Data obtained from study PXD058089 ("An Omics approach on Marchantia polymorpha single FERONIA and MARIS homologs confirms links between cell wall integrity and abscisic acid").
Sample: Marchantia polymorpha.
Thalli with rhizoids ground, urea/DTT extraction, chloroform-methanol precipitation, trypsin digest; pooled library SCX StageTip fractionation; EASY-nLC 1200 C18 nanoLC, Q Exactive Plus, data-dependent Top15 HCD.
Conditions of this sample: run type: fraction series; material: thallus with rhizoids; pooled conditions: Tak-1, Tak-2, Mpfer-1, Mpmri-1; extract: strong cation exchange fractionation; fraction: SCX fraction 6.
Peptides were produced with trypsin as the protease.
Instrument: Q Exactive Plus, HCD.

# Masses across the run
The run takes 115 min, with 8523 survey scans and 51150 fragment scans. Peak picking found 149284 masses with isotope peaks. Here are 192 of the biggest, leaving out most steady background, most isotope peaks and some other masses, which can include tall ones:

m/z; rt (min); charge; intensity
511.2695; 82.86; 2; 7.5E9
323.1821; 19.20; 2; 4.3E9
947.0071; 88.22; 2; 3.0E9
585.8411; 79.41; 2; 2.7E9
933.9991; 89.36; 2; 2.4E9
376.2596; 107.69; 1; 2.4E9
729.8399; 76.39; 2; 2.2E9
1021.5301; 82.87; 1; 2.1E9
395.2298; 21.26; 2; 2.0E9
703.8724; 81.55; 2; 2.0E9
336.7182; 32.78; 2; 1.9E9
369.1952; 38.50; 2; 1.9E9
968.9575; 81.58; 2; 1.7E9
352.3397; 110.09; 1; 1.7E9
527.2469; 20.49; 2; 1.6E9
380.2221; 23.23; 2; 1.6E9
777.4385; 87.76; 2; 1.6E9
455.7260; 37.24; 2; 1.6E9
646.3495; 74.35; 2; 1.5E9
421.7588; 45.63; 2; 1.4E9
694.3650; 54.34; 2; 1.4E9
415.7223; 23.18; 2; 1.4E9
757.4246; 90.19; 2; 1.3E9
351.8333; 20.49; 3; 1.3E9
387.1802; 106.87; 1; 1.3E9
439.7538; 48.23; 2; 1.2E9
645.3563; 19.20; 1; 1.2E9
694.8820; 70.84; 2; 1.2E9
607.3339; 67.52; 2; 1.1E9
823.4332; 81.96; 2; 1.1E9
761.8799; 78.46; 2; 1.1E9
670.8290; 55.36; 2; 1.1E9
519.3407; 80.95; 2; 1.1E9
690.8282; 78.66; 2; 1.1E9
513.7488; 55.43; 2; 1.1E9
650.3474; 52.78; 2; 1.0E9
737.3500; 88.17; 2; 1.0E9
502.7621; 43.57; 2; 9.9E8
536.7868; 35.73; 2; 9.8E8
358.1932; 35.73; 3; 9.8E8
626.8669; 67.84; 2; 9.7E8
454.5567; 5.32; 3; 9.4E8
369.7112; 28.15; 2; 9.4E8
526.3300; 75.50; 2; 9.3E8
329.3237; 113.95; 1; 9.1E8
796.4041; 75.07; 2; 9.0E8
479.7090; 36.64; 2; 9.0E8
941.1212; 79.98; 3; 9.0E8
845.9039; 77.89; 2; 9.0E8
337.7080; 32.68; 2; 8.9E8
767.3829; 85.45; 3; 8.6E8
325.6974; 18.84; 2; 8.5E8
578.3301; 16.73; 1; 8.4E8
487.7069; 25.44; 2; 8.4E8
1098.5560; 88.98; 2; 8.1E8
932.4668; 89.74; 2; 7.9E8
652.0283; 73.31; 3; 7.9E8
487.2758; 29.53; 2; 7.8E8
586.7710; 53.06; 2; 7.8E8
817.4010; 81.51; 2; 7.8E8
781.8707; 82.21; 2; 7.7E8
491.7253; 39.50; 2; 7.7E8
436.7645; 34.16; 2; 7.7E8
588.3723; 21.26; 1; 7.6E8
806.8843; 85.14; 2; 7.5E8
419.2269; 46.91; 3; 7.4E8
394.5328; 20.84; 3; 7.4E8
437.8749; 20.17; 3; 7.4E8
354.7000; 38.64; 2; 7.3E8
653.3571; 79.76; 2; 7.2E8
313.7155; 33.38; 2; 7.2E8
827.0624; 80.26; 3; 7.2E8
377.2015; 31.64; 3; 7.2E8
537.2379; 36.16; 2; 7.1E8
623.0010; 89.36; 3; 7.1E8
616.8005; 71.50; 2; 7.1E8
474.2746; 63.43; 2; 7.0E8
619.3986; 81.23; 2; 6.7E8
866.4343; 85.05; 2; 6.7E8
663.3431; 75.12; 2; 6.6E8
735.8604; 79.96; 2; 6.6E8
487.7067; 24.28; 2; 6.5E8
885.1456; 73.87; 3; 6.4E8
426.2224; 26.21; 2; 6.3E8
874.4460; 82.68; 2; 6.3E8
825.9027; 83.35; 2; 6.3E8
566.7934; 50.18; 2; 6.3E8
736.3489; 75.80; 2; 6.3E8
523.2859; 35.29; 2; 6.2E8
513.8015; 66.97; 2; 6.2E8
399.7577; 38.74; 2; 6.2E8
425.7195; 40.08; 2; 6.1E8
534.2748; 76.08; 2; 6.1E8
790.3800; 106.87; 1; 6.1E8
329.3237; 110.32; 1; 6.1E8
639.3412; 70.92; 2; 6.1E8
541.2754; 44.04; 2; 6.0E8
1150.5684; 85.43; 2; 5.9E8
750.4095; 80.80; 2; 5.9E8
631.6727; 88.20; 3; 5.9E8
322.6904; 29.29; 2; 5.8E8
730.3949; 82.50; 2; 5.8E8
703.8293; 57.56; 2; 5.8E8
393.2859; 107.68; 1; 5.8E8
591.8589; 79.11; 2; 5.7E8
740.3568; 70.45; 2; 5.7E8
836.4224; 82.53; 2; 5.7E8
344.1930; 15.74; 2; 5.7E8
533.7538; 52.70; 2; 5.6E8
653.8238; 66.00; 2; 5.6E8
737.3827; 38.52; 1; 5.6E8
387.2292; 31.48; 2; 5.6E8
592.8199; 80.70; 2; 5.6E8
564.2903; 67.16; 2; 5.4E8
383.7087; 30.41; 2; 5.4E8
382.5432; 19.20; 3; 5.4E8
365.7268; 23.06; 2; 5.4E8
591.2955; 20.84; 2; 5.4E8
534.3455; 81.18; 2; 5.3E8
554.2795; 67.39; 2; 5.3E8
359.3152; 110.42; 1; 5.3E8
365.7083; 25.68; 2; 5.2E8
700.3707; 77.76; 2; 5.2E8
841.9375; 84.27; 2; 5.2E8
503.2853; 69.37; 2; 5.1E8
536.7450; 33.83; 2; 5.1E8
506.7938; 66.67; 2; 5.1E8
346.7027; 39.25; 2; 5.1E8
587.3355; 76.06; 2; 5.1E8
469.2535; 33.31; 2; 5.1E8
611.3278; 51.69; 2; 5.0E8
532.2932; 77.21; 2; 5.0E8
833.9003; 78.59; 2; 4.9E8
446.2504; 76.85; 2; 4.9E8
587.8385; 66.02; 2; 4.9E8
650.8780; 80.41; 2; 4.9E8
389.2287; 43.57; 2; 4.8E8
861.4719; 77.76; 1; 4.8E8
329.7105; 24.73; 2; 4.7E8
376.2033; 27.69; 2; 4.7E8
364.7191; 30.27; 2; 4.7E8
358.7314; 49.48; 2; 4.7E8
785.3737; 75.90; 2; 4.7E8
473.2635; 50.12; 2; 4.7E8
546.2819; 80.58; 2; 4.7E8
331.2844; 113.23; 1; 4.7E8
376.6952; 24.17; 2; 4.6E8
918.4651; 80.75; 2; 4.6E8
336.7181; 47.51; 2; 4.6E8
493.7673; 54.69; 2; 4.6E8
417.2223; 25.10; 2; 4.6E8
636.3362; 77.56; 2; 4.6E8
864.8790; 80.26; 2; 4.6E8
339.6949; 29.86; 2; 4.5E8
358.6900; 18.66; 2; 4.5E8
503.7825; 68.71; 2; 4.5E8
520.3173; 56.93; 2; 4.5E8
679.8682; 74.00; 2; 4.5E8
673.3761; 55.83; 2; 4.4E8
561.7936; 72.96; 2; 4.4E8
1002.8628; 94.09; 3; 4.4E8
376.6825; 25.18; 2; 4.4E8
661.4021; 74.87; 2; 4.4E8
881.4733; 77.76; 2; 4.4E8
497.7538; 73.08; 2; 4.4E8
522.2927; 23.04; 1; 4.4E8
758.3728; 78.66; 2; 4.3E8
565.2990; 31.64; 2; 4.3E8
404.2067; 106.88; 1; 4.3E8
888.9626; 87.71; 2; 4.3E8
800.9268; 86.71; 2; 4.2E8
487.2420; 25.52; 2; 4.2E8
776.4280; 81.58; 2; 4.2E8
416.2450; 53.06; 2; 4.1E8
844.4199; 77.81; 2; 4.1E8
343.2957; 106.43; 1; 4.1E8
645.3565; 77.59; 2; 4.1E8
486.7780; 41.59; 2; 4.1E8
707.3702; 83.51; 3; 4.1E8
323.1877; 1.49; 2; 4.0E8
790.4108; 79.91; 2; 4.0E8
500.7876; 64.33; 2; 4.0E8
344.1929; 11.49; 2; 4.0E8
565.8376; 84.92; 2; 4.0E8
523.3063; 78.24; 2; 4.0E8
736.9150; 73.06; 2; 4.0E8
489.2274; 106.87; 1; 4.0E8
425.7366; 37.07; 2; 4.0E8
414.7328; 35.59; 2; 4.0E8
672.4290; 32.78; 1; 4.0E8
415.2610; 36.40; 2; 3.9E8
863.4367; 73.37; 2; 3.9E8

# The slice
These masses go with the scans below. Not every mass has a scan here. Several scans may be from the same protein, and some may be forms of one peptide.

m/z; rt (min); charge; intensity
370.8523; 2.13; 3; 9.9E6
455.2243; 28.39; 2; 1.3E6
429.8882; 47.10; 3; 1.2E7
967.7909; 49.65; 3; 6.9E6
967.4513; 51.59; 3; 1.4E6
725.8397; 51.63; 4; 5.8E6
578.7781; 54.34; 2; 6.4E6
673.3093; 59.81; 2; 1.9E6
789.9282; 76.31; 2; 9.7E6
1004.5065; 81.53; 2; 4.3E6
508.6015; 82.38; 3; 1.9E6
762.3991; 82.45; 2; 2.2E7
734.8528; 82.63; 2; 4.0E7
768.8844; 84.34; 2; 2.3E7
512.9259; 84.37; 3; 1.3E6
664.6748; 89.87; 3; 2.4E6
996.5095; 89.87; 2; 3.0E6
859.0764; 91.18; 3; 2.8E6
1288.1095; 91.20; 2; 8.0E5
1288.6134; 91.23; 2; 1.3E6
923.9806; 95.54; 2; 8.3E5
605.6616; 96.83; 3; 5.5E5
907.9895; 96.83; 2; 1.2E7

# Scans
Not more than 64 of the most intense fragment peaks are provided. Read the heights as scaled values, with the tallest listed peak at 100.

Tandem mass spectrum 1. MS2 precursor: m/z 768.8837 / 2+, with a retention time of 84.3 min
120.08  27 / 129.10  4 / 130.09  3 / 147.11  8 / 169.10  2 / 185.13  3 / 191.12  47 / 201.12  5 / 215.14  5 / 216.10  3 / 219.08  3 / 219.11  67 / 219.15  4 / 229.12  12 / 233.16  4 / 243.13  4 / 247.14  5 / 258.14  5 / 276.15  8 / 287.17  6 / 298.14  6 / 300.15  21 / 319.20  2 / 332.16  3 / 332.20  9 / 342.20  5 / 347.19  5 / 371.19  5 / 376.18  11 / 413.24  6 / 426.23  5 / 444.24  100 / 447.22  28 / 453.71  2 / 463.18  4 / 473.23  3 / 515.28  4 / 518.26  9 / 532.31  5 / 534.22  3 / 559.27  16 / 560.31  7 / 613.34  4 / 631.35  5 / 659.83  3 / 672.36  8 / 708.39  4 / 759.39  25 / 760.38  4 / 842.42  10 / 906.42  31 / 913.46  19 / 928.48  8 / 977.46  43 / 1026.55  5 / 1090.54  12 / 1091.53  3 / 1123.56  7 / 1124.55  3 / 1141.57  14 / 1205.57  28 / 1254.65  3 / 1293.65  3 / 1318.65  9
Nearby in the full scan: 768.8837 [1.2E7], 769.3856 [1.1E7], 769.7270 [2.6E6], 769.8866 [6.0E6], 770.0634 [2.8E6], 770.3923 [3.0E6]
Candidates, best first:
* AFIDLAM[Oxidation]SIDPAEK, probability 99%
Protein: Asparagine synthetase [glutamine-hydrolyzing] (AXG93_1154s1970, A0A176WT12)
Peaks accounted for: 120.08: immonium F; 129.10: y1-H2O; 130.09: y1-NH3; 147.11: y1; 169.10: internal-PA; 185.13: internal-LA; 191.12: a2; 201.12: internal-SI; 219.08: internal-AM[Oxidation]; 219.11: b2; 229.12: internal-ID; 258.14: y2-H2O; 276.15: y2; 298.14: internal-PAE; 300.15: internal-DLA; 332.16: internal-LAM[Oxidation]; 332.20: b3; 342.20: internal-IDL; 347.19: y3; 371.19: y7-H2O^2; 376.18: internal-FID; 413.24: internal-IDLA; 426.23: y4-H2O; 444.24: y4; 447.22: b4; 453.71: y8^2; 463.18: internal-M[Oxidation]SID; 532.31: a5; 559.27: y5; 560.31: b5; 613.34: b6-H2O; 659.83: y12^2; 672.36: y6; 759.39: y7; 842.42: y8-CH4SO; 906.42: y8; 913.46: y9-CH4SO; 977.46: y9; 1026.55: y10-CH4SO; 1090.54: y10; 1141.57: y11-CH4SO; 1205.57: y11; 1254.65: y12-CH4SO; 1318.65: y12

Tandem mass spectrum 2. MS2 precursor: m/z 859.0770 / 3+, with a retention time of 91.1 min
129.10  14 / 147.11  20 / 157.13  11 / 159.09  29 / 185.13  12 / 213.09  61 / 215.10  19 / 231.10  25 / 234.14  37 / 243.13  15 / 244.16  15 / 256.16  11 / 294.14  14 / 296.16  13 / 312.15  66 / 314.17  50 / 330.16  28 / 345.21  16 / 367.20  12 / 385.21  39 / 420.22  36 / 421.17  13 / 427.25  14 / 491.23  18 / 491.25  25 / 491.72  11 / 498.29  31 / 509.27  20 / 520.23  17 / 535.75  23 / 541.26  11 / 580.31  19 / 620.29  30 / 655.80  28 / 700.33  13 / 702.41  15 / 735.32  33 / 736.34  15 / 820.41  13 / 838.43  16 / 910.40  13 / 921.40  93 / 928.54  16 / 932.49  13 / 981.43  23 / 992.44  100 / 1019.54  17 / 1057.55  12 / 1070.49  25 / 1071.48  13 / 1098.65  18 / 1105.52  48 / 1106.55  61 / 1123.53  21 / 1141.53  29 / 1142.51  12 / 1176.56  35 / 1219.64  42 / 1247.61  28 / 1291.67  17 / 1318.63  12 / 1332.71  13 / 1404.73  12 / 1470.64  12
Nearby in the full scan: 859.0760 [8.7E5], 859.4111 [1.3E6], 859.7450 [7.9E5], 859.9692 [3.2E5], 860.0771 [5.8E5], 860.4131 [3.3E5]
Candidates, best first:
* ETVPGGPTVAC[Carbamidomethyl]STAAAIAWDEAWSK, probability 99%
Protein: Asparagine synthetase [glutamine-hydrolyzing] (AXG93_1154s1970, A0A176WT12)
Peaks accounted for: 129.10: y1-H2O; 147.11: y1; 157.13: internal-AI-CO; 159.09: immonium W; 185.13: internal-AI; 213.09: b2-H2O; 231.10: b2; 234.14: y2; 256.16: internal-AAI; 312.15: b3-H2O; 330.16: b3; 420.22: y3; 491.25: y4; 509.27: internal-PGGPTV; 541.26: b6; 620.29: y5; 735.32: y6; 820.41: b9-H2O; 838.43: b9; 910.40: y17-NH3^2; 921.40: y7; 992.44: y8; 1105.52: y9; 1123.53: y22^2; 1176.56: y10; 1247.61: y11; 1318.63: y12

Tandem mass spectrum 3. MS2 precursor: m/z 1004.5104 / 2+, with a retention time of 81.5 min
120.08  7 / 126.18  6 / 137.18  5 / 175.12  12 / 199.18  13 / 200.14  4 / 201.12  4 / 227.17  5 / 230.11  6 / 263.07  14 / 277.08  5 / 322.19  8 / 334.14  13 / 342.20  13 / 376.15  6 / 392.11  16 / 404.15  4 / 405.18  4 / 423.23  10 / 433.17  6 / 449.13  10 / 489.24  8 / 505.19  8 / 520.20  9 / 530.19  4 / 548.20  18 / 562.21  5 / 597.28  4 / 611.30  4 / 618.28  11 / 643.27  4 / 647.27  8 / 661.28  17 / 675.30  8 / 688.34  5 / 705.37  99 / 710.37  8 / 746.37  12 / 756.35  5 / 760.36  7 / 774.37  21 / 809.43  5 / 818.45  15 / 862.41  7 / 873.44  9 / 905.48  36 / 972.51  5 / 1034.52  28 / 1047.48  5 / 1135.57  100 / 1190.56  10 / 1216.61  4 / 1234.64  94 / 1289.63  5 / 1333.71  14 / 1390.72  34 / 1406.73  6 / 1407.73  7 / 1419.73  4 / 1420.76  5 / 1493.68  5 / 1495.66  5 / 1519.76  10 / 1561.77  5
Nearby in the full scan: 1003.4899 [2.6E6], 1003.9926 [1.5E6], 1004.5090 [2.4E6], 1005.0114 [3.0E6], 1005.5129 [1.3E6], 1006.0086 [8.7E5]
Candidates, best first:
* LIDM[Oxidation]EGVVTESLPNATFR, probability 99%
Protein: Translation initiation factor IF-1, chloroplastic (infA, A0A2Z6DT84)
Peaks accounted for: 120.08: immonium F; 175.12: y1; 199.18: a2; 201.12: internal-VT; 227.17: b2; 263.07: internal-DM[Oxidation]; 277.08: internal-M[Oxidation]E; 322.19: y2; 342.20: b3; 376.15: internal-IDM[Oxidation]; 392.11: internal-DM[Oxidation]E; 423.23: y3; 449.13: internal-DM[Oxidation]EG; 489.24: b4; 505.19: internal-IDM[Oxidation]E; 611.30: b6-CH4SO; 618.28: b5; 675.30: b6; 688.34: y6-NH3; 705.37: y6; 710.37: b7-CH4SO; 746.37: a7; 756.35: b7-H2O; 774.37: b7; 818.45: y7; 873.44: b8; 905.48: y8; 972.51: parent-CH4SO^2; 1034.52: y9; 1135.57: y10; 1190.56: b11; 1234.64: y11; 1333.71: y12; 1390.72: y13; 1519.76: y14

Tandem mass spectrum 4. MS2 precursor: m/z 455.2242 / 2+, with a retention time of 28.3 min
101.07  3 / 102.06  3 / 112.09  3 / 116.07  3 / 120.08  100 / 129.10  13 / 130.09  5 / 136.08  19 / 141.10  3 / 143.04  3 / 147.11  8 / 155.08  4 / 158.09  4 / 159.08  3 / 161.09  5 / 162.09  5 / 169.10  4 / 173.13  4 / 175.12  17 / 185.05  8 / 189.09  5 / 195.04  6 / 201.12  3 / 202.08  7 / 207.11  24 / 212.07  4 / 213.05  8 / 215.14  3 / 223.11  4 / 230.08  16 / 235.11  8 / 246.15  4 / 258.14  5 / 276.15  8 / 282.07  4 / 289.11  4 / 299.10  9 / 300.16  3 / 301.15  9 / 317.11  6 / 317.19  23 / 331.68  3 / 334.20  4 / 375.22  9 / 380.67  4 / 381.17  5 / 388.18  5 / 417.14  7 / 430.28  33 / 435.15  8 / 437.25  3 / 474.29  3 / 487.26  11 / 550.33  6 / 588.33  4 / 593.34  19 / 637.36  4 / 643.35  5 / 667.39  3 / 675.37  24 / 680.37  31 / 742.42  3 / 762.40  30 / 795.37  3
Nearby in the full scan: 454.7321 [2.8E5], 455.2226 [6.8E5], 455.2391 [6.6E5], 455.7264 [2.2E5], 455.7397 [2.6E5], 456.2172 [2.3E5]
Candidates, best first:
* DNSYIAAR, probability 99%
Protein: Asparagine synthetase [glutamine-hydrolyzing] (AXG93_1154s1970, A0A176WT12)
Peaks accounted for: 112.09: immonium R-NH3; 136.08: immonium Y; 158.09: y1-NH3; 175.12: y1; 202.08: a2; 212.07: b2-H2O; 213.05: b2-NH3; 230.08: b2; 246.15: y2; 289.11: a3; 299.10: b3-H2O; 300.16: y3-NH3; 317.11: b3; 317.19: y3; 331.68: y6-H2O^2; 430.28: y4; 593.34: y5; 680.37: y6
Likely also present: FSSNVVEK, charge 2, m/z 455.24; its peaks: 147.11: y1; 235.11: b2; 276.15: y2; 375.22: y3; 474.29: y4; 588.33: y5; 675.37: y6; 762.40: y7

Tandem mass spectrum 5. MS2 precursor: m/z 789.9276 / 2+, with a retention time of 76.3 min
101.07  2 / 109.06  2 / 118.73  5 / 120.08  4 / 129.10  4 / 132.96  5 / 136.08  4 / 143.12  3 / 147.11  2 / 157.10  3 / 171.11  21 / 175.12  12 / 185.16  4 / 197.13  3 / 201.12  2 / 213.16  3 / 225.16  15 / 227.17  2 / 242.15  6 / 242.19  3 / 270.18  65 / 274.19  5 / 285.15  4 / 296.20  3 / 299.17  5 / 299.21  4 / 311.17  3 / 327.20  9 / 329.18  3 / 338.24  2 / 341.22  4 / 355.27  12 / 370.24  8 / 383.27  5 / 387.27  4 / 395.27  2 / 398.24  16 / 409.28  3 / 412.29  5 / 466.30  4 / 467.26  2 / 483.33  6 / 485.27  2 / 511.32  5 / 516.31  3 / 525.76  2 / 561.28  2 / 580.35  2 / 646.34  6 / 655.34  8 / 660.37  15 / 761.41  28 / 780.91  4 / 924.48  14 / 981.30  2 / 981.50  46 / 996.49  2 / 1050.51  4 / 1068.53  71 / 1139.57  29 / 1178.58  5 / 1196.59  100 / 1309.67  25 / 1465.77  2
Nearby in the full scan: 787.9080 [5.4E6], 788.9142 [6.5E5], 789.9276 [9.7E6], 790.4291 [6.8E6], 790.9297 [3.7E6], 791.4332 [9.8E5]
Candidates, best first:
* IGVLGASGYTGSEIVR, probability 99%
Protein: Probable N-acetyl-gamma-glutamyl-phosphate reductase, chloroplastic (Mp_1g08140, A0AAF6AMU5)
Peaks accounted for: 129.10: internal-GV-CO; 136.08: immonium Y; 143.12: a2; 157.10: internal-GV; 171.11: b2; 175.12: y1; 185.16: internal-VL-CO; 213.16: internal-VL; 242.15: internal-LGA; 242.19: a3; 270.18: b3; 274.19: y2; 327.20: internal-GVLG; 329.18: internal-LGAS; 341.22: internal-VLGA; 355.27: a4; 370.24: y3-NH3; 383.27: b4; 387.27: y3; 483.33: a6; 511.32: b6; 516.31: y4; 525.76: y10-H2O^2; 561.28: y11-H2O^2; 580.35: b7-H2O; 646.34: y13-H2O^2; 655.34: y13^2; 660.37: y6; 761.41: y7; 924.48: y8; 981.50: y9; 1050.51: y10-H2O; 1068.53: y10; 1139.57: y11; 1178.58: y12-H2O; 1196.59: y12; 1309.67: y13; 1465.77: y15

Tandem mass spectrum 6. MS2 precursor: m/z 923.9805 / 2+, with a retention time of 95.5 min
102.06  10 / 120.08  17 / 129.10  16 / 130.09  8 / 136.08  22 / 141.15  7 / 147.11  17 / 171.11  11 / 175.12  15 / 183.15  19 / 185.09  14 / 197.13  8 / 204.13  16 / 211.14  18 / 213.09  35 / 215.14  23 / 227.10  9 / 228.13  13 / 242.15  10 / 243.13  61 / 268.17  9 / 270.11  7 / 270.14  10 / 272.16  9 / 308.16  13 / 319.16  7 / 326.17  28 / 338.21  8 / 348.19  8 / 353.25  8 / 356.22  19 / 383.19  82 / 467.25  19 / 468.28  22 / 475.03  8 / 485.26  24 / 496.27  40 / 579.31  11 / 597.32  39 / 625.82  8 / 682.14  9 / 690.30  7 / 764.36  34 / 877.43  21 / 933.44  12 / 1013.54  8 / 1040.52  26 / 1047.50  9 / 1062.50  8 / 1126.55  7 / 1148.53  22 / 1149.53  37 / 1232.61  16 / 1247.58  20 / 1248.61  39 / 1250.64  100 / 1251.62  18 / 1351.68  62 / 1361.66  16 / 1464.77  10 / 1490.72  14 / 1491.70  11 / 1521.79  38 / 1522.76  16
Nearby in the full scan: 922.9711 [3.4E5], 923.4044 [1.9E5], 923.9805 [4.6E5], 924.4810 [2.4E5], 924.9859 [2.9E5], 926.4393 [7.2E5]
Candidates, best first:
* DPIGITPLYIGW[Dioxidation]GLDGK, probability 85%
Protein: Asparagine synthetase [glutamine-hydrolyzing] (AXG93_1154s1970, A0A176WT12)
Peaks accounted for: 129.10: y1-H2O; 130.09: y1-NH3; 136.08: immonium Y; 147.11: y1; 171.11: internal-IG; 183.15: internal-PI-CO; 185.09: a2; 197.13: internal-IT-H2O; 204.13: y2; 211.14: internal-PI; 213.09: b2; 215.14: internal-IT; 268.17: internal-PIG; 272.16: internal-GIT; 308.16: b3-H2O; 319.16: y3; 326.17: b3; 383.19: b4; 468.28: a5; 496.27: b5; 579.31: b6-H2O; 597.32: b6; 625.82: y11^2; 690.30: y6-NH3; 764.36: y7; 877.43: y8; 1250.64: y11; 1351.68: y12; 1464.77: y13; 1521.79: y14

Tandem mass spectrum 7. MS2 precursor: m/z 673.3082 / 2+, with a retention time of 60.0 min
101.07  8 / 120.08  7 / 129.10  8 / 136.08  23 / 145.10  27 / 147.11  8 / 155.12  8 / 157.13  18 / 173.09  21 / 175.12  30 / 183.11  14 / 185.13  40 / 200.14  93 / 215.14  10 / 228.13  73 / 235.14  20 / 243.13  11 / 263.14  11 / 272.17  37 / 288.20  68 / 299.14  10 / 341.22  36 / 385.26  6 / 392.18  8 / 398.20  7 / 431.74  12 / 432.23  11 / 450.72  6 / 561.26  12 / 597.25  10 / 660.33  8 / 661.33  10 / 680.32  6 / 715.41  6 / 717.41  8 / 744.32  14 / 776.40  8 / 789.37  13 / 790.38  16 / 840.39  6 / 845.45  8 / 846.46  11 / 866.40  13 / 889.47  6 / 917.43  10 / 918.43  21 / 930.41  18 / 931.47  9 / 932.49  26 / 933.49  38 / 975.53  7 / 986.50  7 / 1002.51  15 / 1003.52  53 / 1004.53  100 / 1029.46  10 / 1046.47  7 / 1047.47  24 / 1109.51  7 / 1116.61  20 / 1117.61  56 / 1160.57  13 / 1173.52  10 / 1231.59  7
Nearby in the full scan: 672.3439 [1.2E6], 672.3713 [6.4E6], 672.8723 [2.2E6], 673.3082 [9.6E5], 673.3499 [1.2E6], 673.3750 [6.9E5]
Candidates, best first:
* TAGSVWFSSEM[Oxidation]K, probability 90%
Protein: Asparagine synthetase [glutamine-hydrolyzing] (AXG93_1154s1970, A0A176WT12)
Peaks accounted for: 120.08: immonium F; 129.10: y1-H2O; 145.10: a2; 147.11: y1; 173.09: b2; 299.14: b4-H2O; 398.20: b5-H2O; 597.25: y5; 680.32: y6-CH4SO; 744.32: y6; 866.40: y7-CH4SO; 930.41: y7; 1029.46: y8; 1173.52: y10

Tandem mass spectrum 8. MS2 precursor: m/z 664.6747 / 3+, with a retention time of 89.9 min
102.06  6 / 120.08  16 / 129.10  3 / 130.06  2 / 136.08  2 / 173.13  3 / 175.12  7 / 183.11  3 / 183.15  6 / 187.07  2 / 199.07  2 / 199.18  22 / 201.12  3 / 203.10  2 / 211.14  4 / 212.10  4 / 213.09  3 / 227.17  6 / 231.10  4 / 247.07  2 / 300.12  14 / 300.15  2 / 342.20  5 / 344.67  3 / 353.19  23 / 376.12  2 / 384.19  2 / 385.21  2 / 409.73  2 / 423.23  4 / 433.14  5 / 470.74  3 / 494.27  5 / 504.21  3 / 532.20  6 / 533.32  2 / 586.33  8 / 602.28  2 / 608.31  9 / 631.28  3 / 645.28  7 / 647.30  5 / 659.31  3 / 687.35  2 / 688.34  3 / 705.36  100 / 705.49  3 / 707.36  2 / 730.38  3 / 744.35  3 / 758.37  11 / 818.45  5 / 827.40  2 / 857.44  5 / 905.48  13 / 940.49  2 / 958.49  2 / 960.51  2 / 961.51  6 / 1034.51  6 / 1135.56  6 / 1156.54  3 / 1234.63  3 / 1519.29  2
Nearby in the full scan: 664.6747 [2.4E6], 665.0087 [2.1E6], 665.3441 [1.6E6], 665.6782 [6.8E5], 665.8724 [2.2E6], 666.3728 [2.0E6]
Against scan 3, the neutral mass is about 16.00 Da lighter. The peaks in common include scan 3's y1, y3, y6, y7, y8, y9, y10 and y11. Shifted by that mass: scan 3's b5 to 602.28, b6 to 659.31, b7 to 758.37, b8 to 857.44.
Candidates, best first:
* LIDMEGVVTESLPNATFR, probability 99%
Protein: Translation initiation factor IF-1, chloroplastic (infA, A0A2Z6DT84)
Peaks accounted for: 102.06: immonium E; 120.08: immonium F; 173.13: internal-VT-CO; 175.12: y1; 183.11: internal-VT-H2O; 183.15: internal-LP-CO; 187.07: internal-EG; 199.18: a2; 201.12: internal-VT; 203.10: internal-TE-CO; 211.14: internal-LP; 212.10: internal-PN; 213.09: internal-TE-H2O; 227.17: b2; 231.10: internal-TE; 247.07: internal-DM; 342.20: b3; 344.67: y6-NH3^2; 353.19: y6^2; 376.12: internal-DME; 384.19: internal-PNAT; 385.21: internal-EGVV; 409.73: y7^2; 423.23: y3; 433.14: internal-DMEG; 494.27: y4; 602.28: b5; 608.31: y5; 659.31: b6; 687.35: y6-H2O; 688.34: y6-NH3; 705.36: y6; 730.38: a7; 758.37: b7; 818.45: y7; 857.44: b8; 905.48: y8; 940.49: b9-H2O; 958.49: b9; 1034.51: y9; 1135.56: y10; 1156.54: b11-H2O; 1234.63: y11

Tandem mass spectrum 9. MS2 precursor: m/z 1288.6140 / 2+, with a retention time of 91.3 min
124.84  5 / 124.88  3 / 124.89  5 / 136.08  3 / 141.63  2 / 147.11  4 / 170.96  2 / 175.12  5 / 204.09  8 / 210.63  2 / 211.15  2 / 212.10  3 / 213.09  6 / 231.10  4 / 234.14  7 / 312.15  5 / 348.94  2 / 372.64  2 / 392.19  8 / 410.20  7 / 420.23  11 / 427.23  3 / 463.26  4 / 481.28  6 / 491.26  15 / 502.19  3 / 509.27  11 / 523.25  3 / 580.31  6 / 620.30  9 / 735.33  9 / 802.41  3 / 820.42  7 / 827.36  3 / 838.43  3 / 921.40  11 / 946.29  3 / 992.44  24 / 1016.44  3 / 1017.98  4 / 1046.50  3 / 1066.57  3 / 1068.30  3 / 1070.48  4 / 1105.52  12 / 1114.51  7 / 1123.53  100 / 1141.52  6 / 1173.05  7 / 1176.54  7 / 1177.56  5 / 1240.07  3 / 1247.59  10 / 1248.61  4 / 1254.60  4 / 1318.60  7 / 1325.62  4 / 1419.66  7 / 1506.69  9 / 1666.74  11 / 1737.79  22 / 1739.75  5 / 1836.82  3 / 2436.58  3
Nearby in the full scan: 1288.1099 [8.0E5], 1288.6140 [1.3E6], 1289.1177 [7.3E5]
Candidates, best first:
* ETVPGGPTVAC[Carbamidomethyl]STAAAIAWDEAWSK at M+1, probability 99%
Protein: Asparagine synthetase [glutamine-hydrolyzing] (AXG93_1154s1970, A0A176WT12)
Peaks accounted for: 147.11: y1; 212.10: internal-PGG; 213.09: b2-H2O; 231.10: b2; 234.14: y2; 312.15: b3-H2O; 410.20: internal-PGGPT; 420.23: y3; 491.26: y4; 502.19: internal-AWDE; 509.27: internal-PGGPTV; 523.25: b6-H2O; 620.30: y5; 735.33: y6; 820.42: b9-H2O; 838.43: b9; 921.40: y7; 992.44: y8; 1017.98: y19^2; 1046.50: y20^2; 1105.52: y9; 1114.51: y22-H2O^2; 1123.53: y22^2; 1173.05: y23^2; 1247.59: y11; 1666.74: y15; 1737.79: y16

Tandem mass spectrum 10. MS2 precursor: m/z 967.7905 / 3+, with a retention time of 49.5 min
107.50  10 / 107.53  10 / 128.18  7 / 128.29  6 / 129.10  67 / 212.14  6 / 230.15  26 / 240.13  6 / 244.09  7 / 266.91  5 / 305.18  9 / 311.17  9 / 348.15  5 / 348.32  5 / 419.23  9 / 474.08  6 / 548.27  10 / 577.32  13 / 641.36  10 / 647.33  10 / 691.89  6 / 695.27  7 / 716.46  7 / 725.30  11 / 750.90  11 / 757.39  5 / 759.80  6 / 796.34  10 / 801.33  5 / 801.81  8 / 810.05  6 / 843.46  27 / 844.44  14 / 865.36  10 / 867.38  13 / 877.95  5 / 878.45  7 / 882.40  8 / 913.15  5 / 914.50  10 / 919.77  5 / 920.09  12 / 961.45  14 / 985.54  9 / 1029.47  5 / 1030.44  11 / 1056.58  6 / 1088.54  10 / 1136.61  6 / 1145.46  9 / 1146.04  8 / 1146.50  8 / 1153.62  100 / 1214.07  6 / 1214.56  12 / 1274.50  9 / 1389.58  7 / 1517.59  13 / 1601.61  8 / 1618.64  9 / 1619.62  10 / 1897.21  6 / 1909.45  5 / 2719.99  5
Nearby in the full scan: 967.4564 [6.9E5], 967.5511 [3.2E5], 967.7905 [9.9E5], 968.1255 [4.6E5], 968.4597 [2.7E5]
Candidates, best first:
* AALGC[Carbamidomethyl]HDAAYDENETKPAAAPVVENGTK at M+2, probability 90%
* AALGC[Carbamidomethyl]HDAAYDEN[Deamidated]ETKPAAAPVVENGTK at M+1, probability 5%
Protein: Asparagine synthetase [glutamine-hydrolyzing] (AXG93_1154s1970, A0A176WT12)
Peaks accounted for, assuming the first: 129.10: y1-H2O; 230.15: y2-H2O; 240.13: internal-PAA; 244.09: internal-EN; 305.18: y3; 311.17: internal-PAAA; 419.23: y4; 548.27: y5; 577.32: y12^2; 641.36: y13^2; 647.33: y6; 691.89: y14^2; 725.30: b7; 796.34: b8; 843.46: y8; 865.36: b16-NH3^2; 867.38: b9; 877.95: y17^2; 878.45: y17^2+i; 914.50: y9; 919.77: y26^3; 961.45: parent-NH3^3; 985.54: y10; 1030.44: b10; 1056.58: y11; 1136.61: y12-NH3; 1145.46: b11; 1153.62: y12; 1214.07: y23^2; 1214.56: y23^2+i; 1274.50: b12; 1517.59: b14; 1601.61: b15-NH3; 1618.64: b15

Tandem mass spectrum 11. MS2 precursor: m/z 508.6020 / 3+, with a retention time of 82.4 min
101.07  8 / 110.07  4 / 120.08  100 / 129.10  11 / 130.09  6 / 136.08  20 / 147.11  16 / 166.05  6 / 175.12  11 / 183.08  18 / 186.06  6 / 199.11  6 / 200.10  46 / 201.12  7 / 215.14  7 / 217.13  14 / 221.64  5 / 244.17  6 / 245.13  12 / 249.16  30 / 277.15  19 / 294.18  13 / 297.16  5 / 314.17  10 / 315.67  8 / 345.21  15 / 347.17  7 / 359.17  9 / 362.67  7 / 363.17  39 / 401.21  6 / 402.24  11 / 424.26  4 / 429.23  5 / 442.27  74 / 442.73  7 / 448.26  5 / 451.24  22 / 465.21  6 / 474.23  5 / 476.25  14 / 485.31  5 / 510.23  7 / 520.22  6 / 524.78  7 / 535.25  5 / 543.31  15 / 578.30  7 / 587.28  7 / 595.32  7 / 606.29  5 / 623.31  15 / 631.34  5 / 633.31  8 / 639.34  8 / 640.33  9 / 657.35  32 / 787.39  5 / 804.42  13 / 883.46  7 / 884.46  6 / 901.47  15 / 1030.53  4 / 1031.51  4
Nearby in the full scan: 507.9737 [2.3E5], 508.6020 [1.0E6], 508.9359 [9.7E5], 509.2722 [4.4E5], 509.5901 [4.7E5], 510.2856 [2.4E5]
Candidates, best first:
* AQYIFPFNTPPTK, probability 99%
Protein: Asparagine synthetase [glutamine-hydrolyzing] (AXG93_1154s1970, A0A176WT12)
Peaks accounted for: 101.07: immonium Q; 120.08: immonium F; 129.10: y1-H2O; 130.09: y1-NH3; 136.08: immonium Y; 147.11: y1; 183.08: b2-NH3; 199.11: internal-TP; 200.10: b2; 217.13: internal-FP-CO; 221.64: y4^2; 245.13: internal-FP; 249.16: internal-YI-CO; 277.15: internal-YI; 345.21: y3; 359.17: internal-PFN; 363.17: b3; 424.26: y4-H2O; 442.27: y4; 442.73: y8-NH3^2; 448.26: a4; 451.24: y8^2; 476.25: b4; 524.78: y9^2; 543.31: y5; 595.32: a5; 606.29: b5-NH3; 623.31: b5; 639.34: y6-H2O; 640.33: y6-NH3; 657.35: y6; 787.39: y7-NH3; 804.42: y7; 883.46: y8-H2O; 884.46: y8-NH3; 901.47: y8; 1030.53: y9-H2O; 1031.51: y9-NH3

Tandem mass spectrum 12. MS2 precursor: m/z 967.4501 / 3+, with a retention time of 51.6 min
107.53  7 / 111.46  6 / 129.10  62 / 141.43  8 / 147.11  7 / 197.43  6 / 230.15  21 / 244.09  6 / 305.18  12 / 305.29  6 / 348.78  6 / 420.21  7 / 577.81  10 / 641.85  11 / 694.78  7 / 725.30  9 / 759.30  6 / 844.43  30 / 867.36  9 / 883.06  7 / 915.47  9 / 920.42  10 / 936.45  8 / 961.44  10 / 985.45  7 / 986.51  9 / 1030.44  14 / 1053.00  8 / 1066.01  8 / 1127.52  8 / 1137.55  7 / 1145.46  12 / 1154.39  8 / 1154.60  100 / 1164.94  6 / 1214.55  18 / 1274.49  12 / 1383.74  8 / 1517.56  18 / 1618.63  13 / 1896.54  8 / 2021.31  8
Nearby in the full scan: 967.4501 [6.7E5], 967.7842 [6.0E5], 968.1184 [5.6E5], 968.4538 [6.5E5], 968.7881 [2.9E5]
Candidates, best first:
* AALGC[Carbamidomethyl]HDAAYDENETKPAAAPVVEN[Deamidated]GTK, probability 98%
Protein: Asparagine synthetase [glutamine-hydrolyzing] (AXG93_1154s1970, A0A176WT12)
Peaks accounted for: 129.10: y1-H2O; 147.11: y1; 230.15: y2-H2O; 244.09: internal-EN; 305.18: y3; 420.21: y4; 577.81: y12^2; 641.85: y13^2; 694.78: b13^2; 725.30: b7; 759.30: b14^2; 844.43: y8; 867.36: b9; 915.47: y9; 961.44: parent-H2O^3; 986.51: y10; 1030.44: b10; 1053.00: y20^2; 1145.46: b11; 1154.60: y12; 1214.55: y23^2; 1274.49: b12; 1383.74: y14; 1618.63: b15

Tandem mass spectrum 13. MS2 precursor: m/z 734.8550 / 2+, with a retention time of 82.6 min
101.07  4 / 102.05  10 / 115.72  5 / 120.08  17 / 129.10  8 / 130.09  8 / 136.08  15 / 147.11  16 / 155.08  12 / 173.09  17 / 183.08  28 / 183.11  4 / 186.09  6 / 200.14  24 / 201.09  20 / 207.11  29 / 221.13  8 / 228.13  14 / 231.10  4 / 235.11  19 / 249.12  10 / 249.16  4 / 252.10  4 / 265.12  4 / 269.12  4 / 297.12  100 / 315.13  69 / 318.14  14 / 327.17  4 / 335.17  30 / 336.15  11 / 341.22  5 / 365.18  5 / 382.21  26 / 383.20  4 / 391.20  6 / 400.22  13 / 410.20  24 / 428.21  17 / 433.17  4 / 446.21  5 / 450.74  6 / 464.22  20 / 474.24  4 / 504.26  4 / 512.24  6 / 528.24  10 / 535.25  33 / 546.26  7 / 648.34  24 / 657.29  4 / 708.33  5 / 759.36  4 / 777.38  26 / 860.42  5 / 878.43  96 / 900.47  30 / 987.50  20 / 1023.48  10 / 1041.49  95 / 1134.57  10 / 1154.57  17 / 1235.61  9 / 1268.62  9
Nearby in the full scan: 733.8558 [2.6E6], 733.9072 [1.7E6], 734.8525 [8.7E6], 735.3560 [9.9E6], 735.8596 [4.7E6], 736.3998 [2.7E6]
Candidates, best first:
* EANLYTEIAEGMK, probability 99%
Protein: Probable N-acetyl-gamma-glutamyl-phosphate reductase, chloroplastic (Mp_1g08140, A0AAF6AMU5)
Peaks accounted for: 102.05: a1; 129.10: y1-H2O; 130.09: y1-NH3; 136.08: immonium Y; 147.11: y1; 173.09: a2; 183.08: b2-H2O; 186.09: internal-AN; 200.14: internal-NL-CO; 201.09: b2; 228.13: internal-NL; 231.10: internal-TE; 265.12: internal-YT; 297.12: b3-H2O; 315.13: b3; 318.14: y3-NH3; 335.17: y3; 391.20: internal-NLY; 400.22: a4; 410.20: b4-H2O; 428.21: b4; 446.21: y4-H2O; 464.22: y4; 512.24: y9-H2O^2; 535.25: y5; 648.34: y6; 759.36: y7-H2O; 777.38: y7; 860.42: y8-H2O; 878.43: y8; 1023.48: y9-H2O; 1041.49: y9; 1154.57: y10; 1268.62: y11

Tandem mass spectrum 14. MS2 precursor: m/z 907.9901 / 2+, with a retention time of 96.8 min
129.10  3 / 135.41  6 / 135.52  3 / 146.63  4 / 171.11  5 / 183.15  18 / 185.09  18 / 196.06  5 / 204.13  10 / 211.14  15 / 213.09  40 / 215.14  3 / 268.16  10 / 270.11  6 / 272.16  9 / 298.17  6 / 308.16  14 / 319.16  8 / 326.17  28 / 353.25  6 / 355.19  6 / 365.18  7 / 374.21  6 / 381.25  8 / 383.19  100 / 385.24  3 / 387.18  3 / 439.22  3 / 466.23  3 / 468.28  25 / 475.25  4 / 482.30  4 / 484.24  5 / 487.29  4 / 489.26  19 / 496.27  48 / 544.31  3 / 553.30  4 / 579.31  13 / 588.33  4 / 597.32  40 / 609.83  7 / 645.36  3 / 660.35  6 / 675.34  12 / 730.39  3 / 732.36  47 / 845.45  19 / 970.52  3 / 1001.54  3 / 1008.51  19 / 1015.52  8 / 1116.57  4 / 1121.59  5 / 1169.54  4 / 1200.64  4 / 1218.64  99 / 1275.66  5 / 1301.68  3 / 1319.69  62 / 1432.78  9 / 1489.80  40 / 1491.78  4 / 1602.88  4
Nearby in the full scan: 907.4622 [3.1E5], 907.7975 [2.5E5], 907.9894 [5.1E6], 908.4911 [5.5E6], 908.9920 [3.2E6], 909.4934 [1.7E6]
Compared with scan 6, the neutral mass is about 31.98 Da lighter. Recurring here: that scan's b2, b3, b4, b5, b6, y2 and y3. Shifted by that mass, divided by the ion's charge: scan 6's y7 to 732.36, y8 to 845.45, y11 to 1218.64, y11^2 to 609.83, y12 to 1319.69.
Candidates, best first:
* DPIGITPLYIGWGLDGK, probability 99%
Protein: Asparagine synthetase [glutamine-hydrolyzing] (AXG93_1154s1970, A0A176WT12)
Peaks accounted for: 129.10: y1-H2O; 171.11: internal-IG; 183.15: internal-PI-CO; 185.09: a2; 204.13: y2; 211.14: internal-PI; 213.09: b2; 215.14: internal-IT; 268.16: internal-PIG; 272.16: internal-GIT; 298.17: a3; 308.16: b3-H2O; 319.16: y3; 326.17: b3; 355.19: a4; 365.18: b4-H2O; 374.21: internal-PLY; 381.25: internal-PIGI; 383.19: b4; 385.24: internal-IGIT; 468.28: a5; 475.25: internal-TPLY; 482.30: internal-PIGIT; 487.29: internal-PLYI; 489.26: y5; 496.27: b5; 544.31: internal-PLYIG; 579.31: b6-H2O; 597.32: b6; 609.83: y11^2; 660.35: y12^2; 675.34: y6; 730.39: internal-PLYIGW; 732.36: y7; 845.45: y8; 970.52: b9; 1008.51: y9; 1121.59: y10; 1200.64: y11-H2O; 1218.64: y11; 1301.68: y12-H2O; 1319.69: y12; 1432.78: y13; 1489.80: y14; 1602.88: y15

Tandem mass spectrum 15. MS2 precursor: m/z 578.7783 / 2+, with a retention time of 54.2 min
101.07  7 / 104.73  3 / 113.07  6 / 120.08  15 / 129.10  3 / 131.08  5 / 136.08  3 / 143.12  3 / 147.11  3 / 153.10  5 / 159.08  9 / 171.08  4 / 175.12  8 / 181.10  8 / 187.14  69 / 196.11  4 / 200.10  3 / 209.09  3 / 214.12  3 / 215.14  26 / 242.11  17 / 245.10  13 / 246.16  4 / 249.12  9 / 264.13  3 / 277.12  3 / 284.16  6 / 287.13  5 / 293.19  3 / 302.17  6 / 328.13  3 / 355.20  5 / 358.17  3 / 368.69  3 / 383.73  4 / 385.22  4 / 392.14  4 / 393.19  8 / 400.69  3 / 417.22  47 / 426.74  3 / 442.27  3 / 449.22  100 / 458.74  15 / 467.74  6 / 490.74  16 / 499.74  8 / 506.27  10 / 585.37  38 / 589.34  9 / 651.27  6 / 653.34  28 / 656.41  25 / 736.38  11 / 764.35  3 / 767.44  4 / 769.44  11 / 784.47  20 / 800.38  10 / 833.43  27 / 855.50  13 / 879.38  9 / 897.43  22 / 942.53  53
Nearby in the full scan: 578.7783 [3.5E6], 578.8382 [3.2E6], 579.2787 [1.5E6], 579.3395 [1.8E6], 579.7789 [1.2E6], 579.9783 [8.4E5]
Candidates, best first:
* ASTPM[Oxidation]FLM[Oxidation]AR, probability 99%
Protein: Asparagine synthetase [glutamine-hydrolyzing] (AXG93_1154s1970, A0A176WT12)
Peaks accounted for: 120.08: immonium F; 131.08: a2; 159.08: b2; 175.12: y1; 242.11: b3-H2O; 246.16: y2; 368.69: y6-CH4SO^2; 393.19: y3; 400.69: y6^2; 417.22: y7-CH4SO^2; 442.27: y4-CH4SO; 449.22: y7^2; 467.74: y8-CH4SO^2; 490.74: y8-H2O^2; 499.74: y8^2; 506.27: y4; 589.34: y5-CH4SO; 653.34: y5; 736.38: y6-CH4SO; 800.38: y6; 833.43: y7-CH4SO; 897.43: y7
Likely also present: TLSAQAPVLTR, charge 2, m/z 578.84; its peaks: 215.14: b2; 302.17: b3; 585.37: y5; 656.41: y6; 784.47: y7; 855.50: y8; 942.53: y9

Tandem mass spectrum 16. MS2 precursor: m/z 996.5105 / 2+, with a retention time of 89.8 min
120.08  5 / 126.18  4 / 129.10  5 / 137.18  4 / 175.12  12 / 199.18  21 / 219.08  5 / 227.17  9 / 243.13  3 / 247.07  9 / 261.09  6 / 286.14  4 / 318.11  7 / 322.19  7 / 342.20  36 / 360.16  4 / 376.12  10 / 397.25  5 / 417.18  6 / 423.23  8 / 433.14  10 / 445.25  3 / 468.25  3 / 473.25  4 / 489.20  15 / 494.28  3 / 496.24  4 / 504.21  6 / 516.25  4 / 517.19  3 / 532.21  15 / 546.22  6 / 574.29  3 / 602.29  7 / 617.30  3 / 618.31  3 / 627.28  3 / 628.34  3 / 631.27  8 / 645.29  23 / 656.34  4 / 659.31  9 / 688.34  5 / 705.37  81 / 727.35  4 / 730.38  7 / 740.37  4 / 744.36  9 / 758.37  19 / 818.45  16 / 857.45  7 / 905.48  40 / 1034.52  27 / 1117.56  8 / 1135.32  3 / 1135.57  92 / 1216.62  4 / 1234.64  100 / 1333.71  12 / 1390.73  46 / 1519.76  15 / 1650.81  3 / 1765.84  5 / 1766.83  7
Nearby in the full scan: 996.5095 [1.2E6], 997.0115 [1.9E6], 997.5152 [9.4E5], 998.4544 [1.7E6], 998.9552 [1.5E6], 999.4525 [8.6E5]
The same neutral mass as scan 8, at another charge and at about the same time. The peaks in common include that scan's y3, y4, y6, y7, y8, y9, y10 and y11.
Candidates, best first:
* LIDMEGVVTESLPNATFR, probability 99%
Protein: Translation initiation factor IF-1, chloroplastic (infA, A0A2Z6DT84)
Peaks accounted for: 120.08: immonium F; 175.12: y1; 199.18: a2; 219.08: internal-DM-CO; 227.17: b2; 247.07: internal-DM; 261.09: internal-ME; 286.14: internal-EGV; 318.11: internal-MEG; 322.19: y2; 342.20: b3; 360.16: internal-IDM; 376.12: internal-DME; 423.23: y3; 433.14: internal-DMEG; 489.20: internal-IDME; 494.28: y4; 574.29: a5; 602.29: b5; 659.31: b6; 688.34: y6-NH3; 705.37: y6; 730.38: a7; 740.37: b7-H2O; 758.37: b7; 818.45: y7; 857.45: b8; 905.48: y8; 1034.52: y9; 1117.56: y10-H2O; 1135.57: y10; 1216.62: y11-H2O; 1234.64: y11; 1333.71: y12; 1390.73: y13; 1519.76: y14; 1650.81: y15; 1765.84: y16; 1766.83: y16+i

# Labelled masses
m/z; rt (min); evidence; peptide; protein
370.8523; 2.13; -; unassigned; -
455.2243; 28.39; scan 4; DNSYIAAR; Asparagine synthetase [glutamine-hydrolyzing] (A0A176WT12)
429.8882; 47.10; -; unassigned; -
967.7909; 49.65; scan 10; AALGC[Carbamidomethyl]HDAAYDENETKPAAAPVVENGTK at M+2; Asparagine synthetase [glutamine-hydrolyzing] (A0A176WT12)
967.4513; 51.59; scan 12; AALGC[Carbamidomethyl]HDAAYDENETKPAAAPVVEN[Deamidated]GTK; Asparagine synthetase [glutamine-hydrolyzing] (A0A176WT12)
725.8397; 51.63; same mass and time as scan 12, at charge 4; AALGC[Carbamidomethyl]HDAAYDENETKPAAAPVVEN[Deamidated]GTK; Asparagine synthetase [glutamine-hydrolyzing] (A0A176WT12)
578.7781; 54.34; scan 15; ASTPM[Oxidation]FLM[Oxidation]AR; Asparagine synthetase [glutamine-hydrolyzing] (A0A176WT12)
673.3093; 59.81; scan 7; TAGSVWFSSEM[Oxidation]K; Asparagine synthetase [glutamine-hydrolyzing] (A0A176WT12)
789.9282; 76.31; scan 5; IGVLGASGYTGSEIVR; Probable N-acetyl-gamma-glutamyl-phosphate reductase, chloroplastic (A0AAF6AMU5)
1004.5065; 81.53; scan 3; LIDM[Oxidation]EGVVTESLPNATFR; infA
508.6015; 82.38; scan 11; AQYIFPFNTPPTK; Asparagine synthetase [glutamine-hydrolyzing] (A0A176WT12)
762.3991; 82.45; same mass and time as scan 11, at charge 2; AQYIFPFNTPPTK; Asparagine synthetase [glutamine-hydrolyzing] (A0A176WT12)
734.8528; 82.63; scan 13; EANLYTEIAEGMK; Probable N-acetyl-gamma-glutamyl-phosphate reductase, chloroplastic (A0AAF6AMU5)
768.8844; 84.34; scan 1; AFIDLAM[Oxidation]SIDPAEK; Asparagine synthetase [glutamine-hydrolyzing] (A0A176WT12)
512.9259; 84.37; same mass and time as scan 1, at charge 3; AFIDLAM[Oxidation]SIDPAEK; Asparagine synthetase [glutamine-hydrolyzing] (A0A176WT12)
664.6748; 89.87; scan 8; LIDMEGVVTESLPNATFR; infA
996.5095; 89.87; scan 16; LIDMEGVVTESLPNATFR; infA
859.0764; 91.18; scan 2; ETVPGGPTVAC[Carbamidomethyl]STAAAIAWDEAWSK; Asparagine synthetase [glutamine-hydrolyzing] (A0A176WT12)
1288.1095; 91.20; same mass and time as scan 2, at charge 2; ETVPGGPTVAC[Carbamidomethyl]STAAAIAWDEAWSK; Asparagine synthetase [glutamine-hydrolyzing] (A0A176WT12)
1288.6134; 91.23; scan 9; ETVPGGPTVAC[Carbamidomethyl]STAAAIAWDEAWSK at M+1; Asparagine synthetase [glutamine-hydrolyzing] (A0A176WT12)
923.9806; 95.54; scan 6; DPIGITPLYIGW[Dioxidation]GLDGK; Asparagine synthetase [glutamine-hydrolyzing] (A0A176WT12)
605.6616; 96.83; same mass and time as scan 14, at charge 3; DPIGITPLYIGWGLDGK; Asparagine synthetase [glutamine-hydrolyzing] (A0A176WT12)
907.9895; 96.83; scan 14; DPIGITPLYIGWGLDGK; Asparagine synthetase [glutamine-hydrolyzing] (A0A176WT12)

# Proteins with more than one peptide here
- Scans 1, 2, 4, 6, 7, 9, 10, 11, 12, 14 and 15: 8 peptides of Asparagine synthetase [glutamine-hydrolyzing] (AXG93_1154s1970, A0A176WT12). These scans cover residues 145-169, 208-219, 377-386, 459-472, 538-550, 570-594 and 602-629 of its 644 residues.
- Scans 5 and 13: 2 peptides of Probable N-acetyl-gamma-glutamyl-phosphate reductase, chloroplastic (Mp_1g08140, A0AAF6AMU5). These scans cover residues 73-88 and 257-269 of its 413 residues.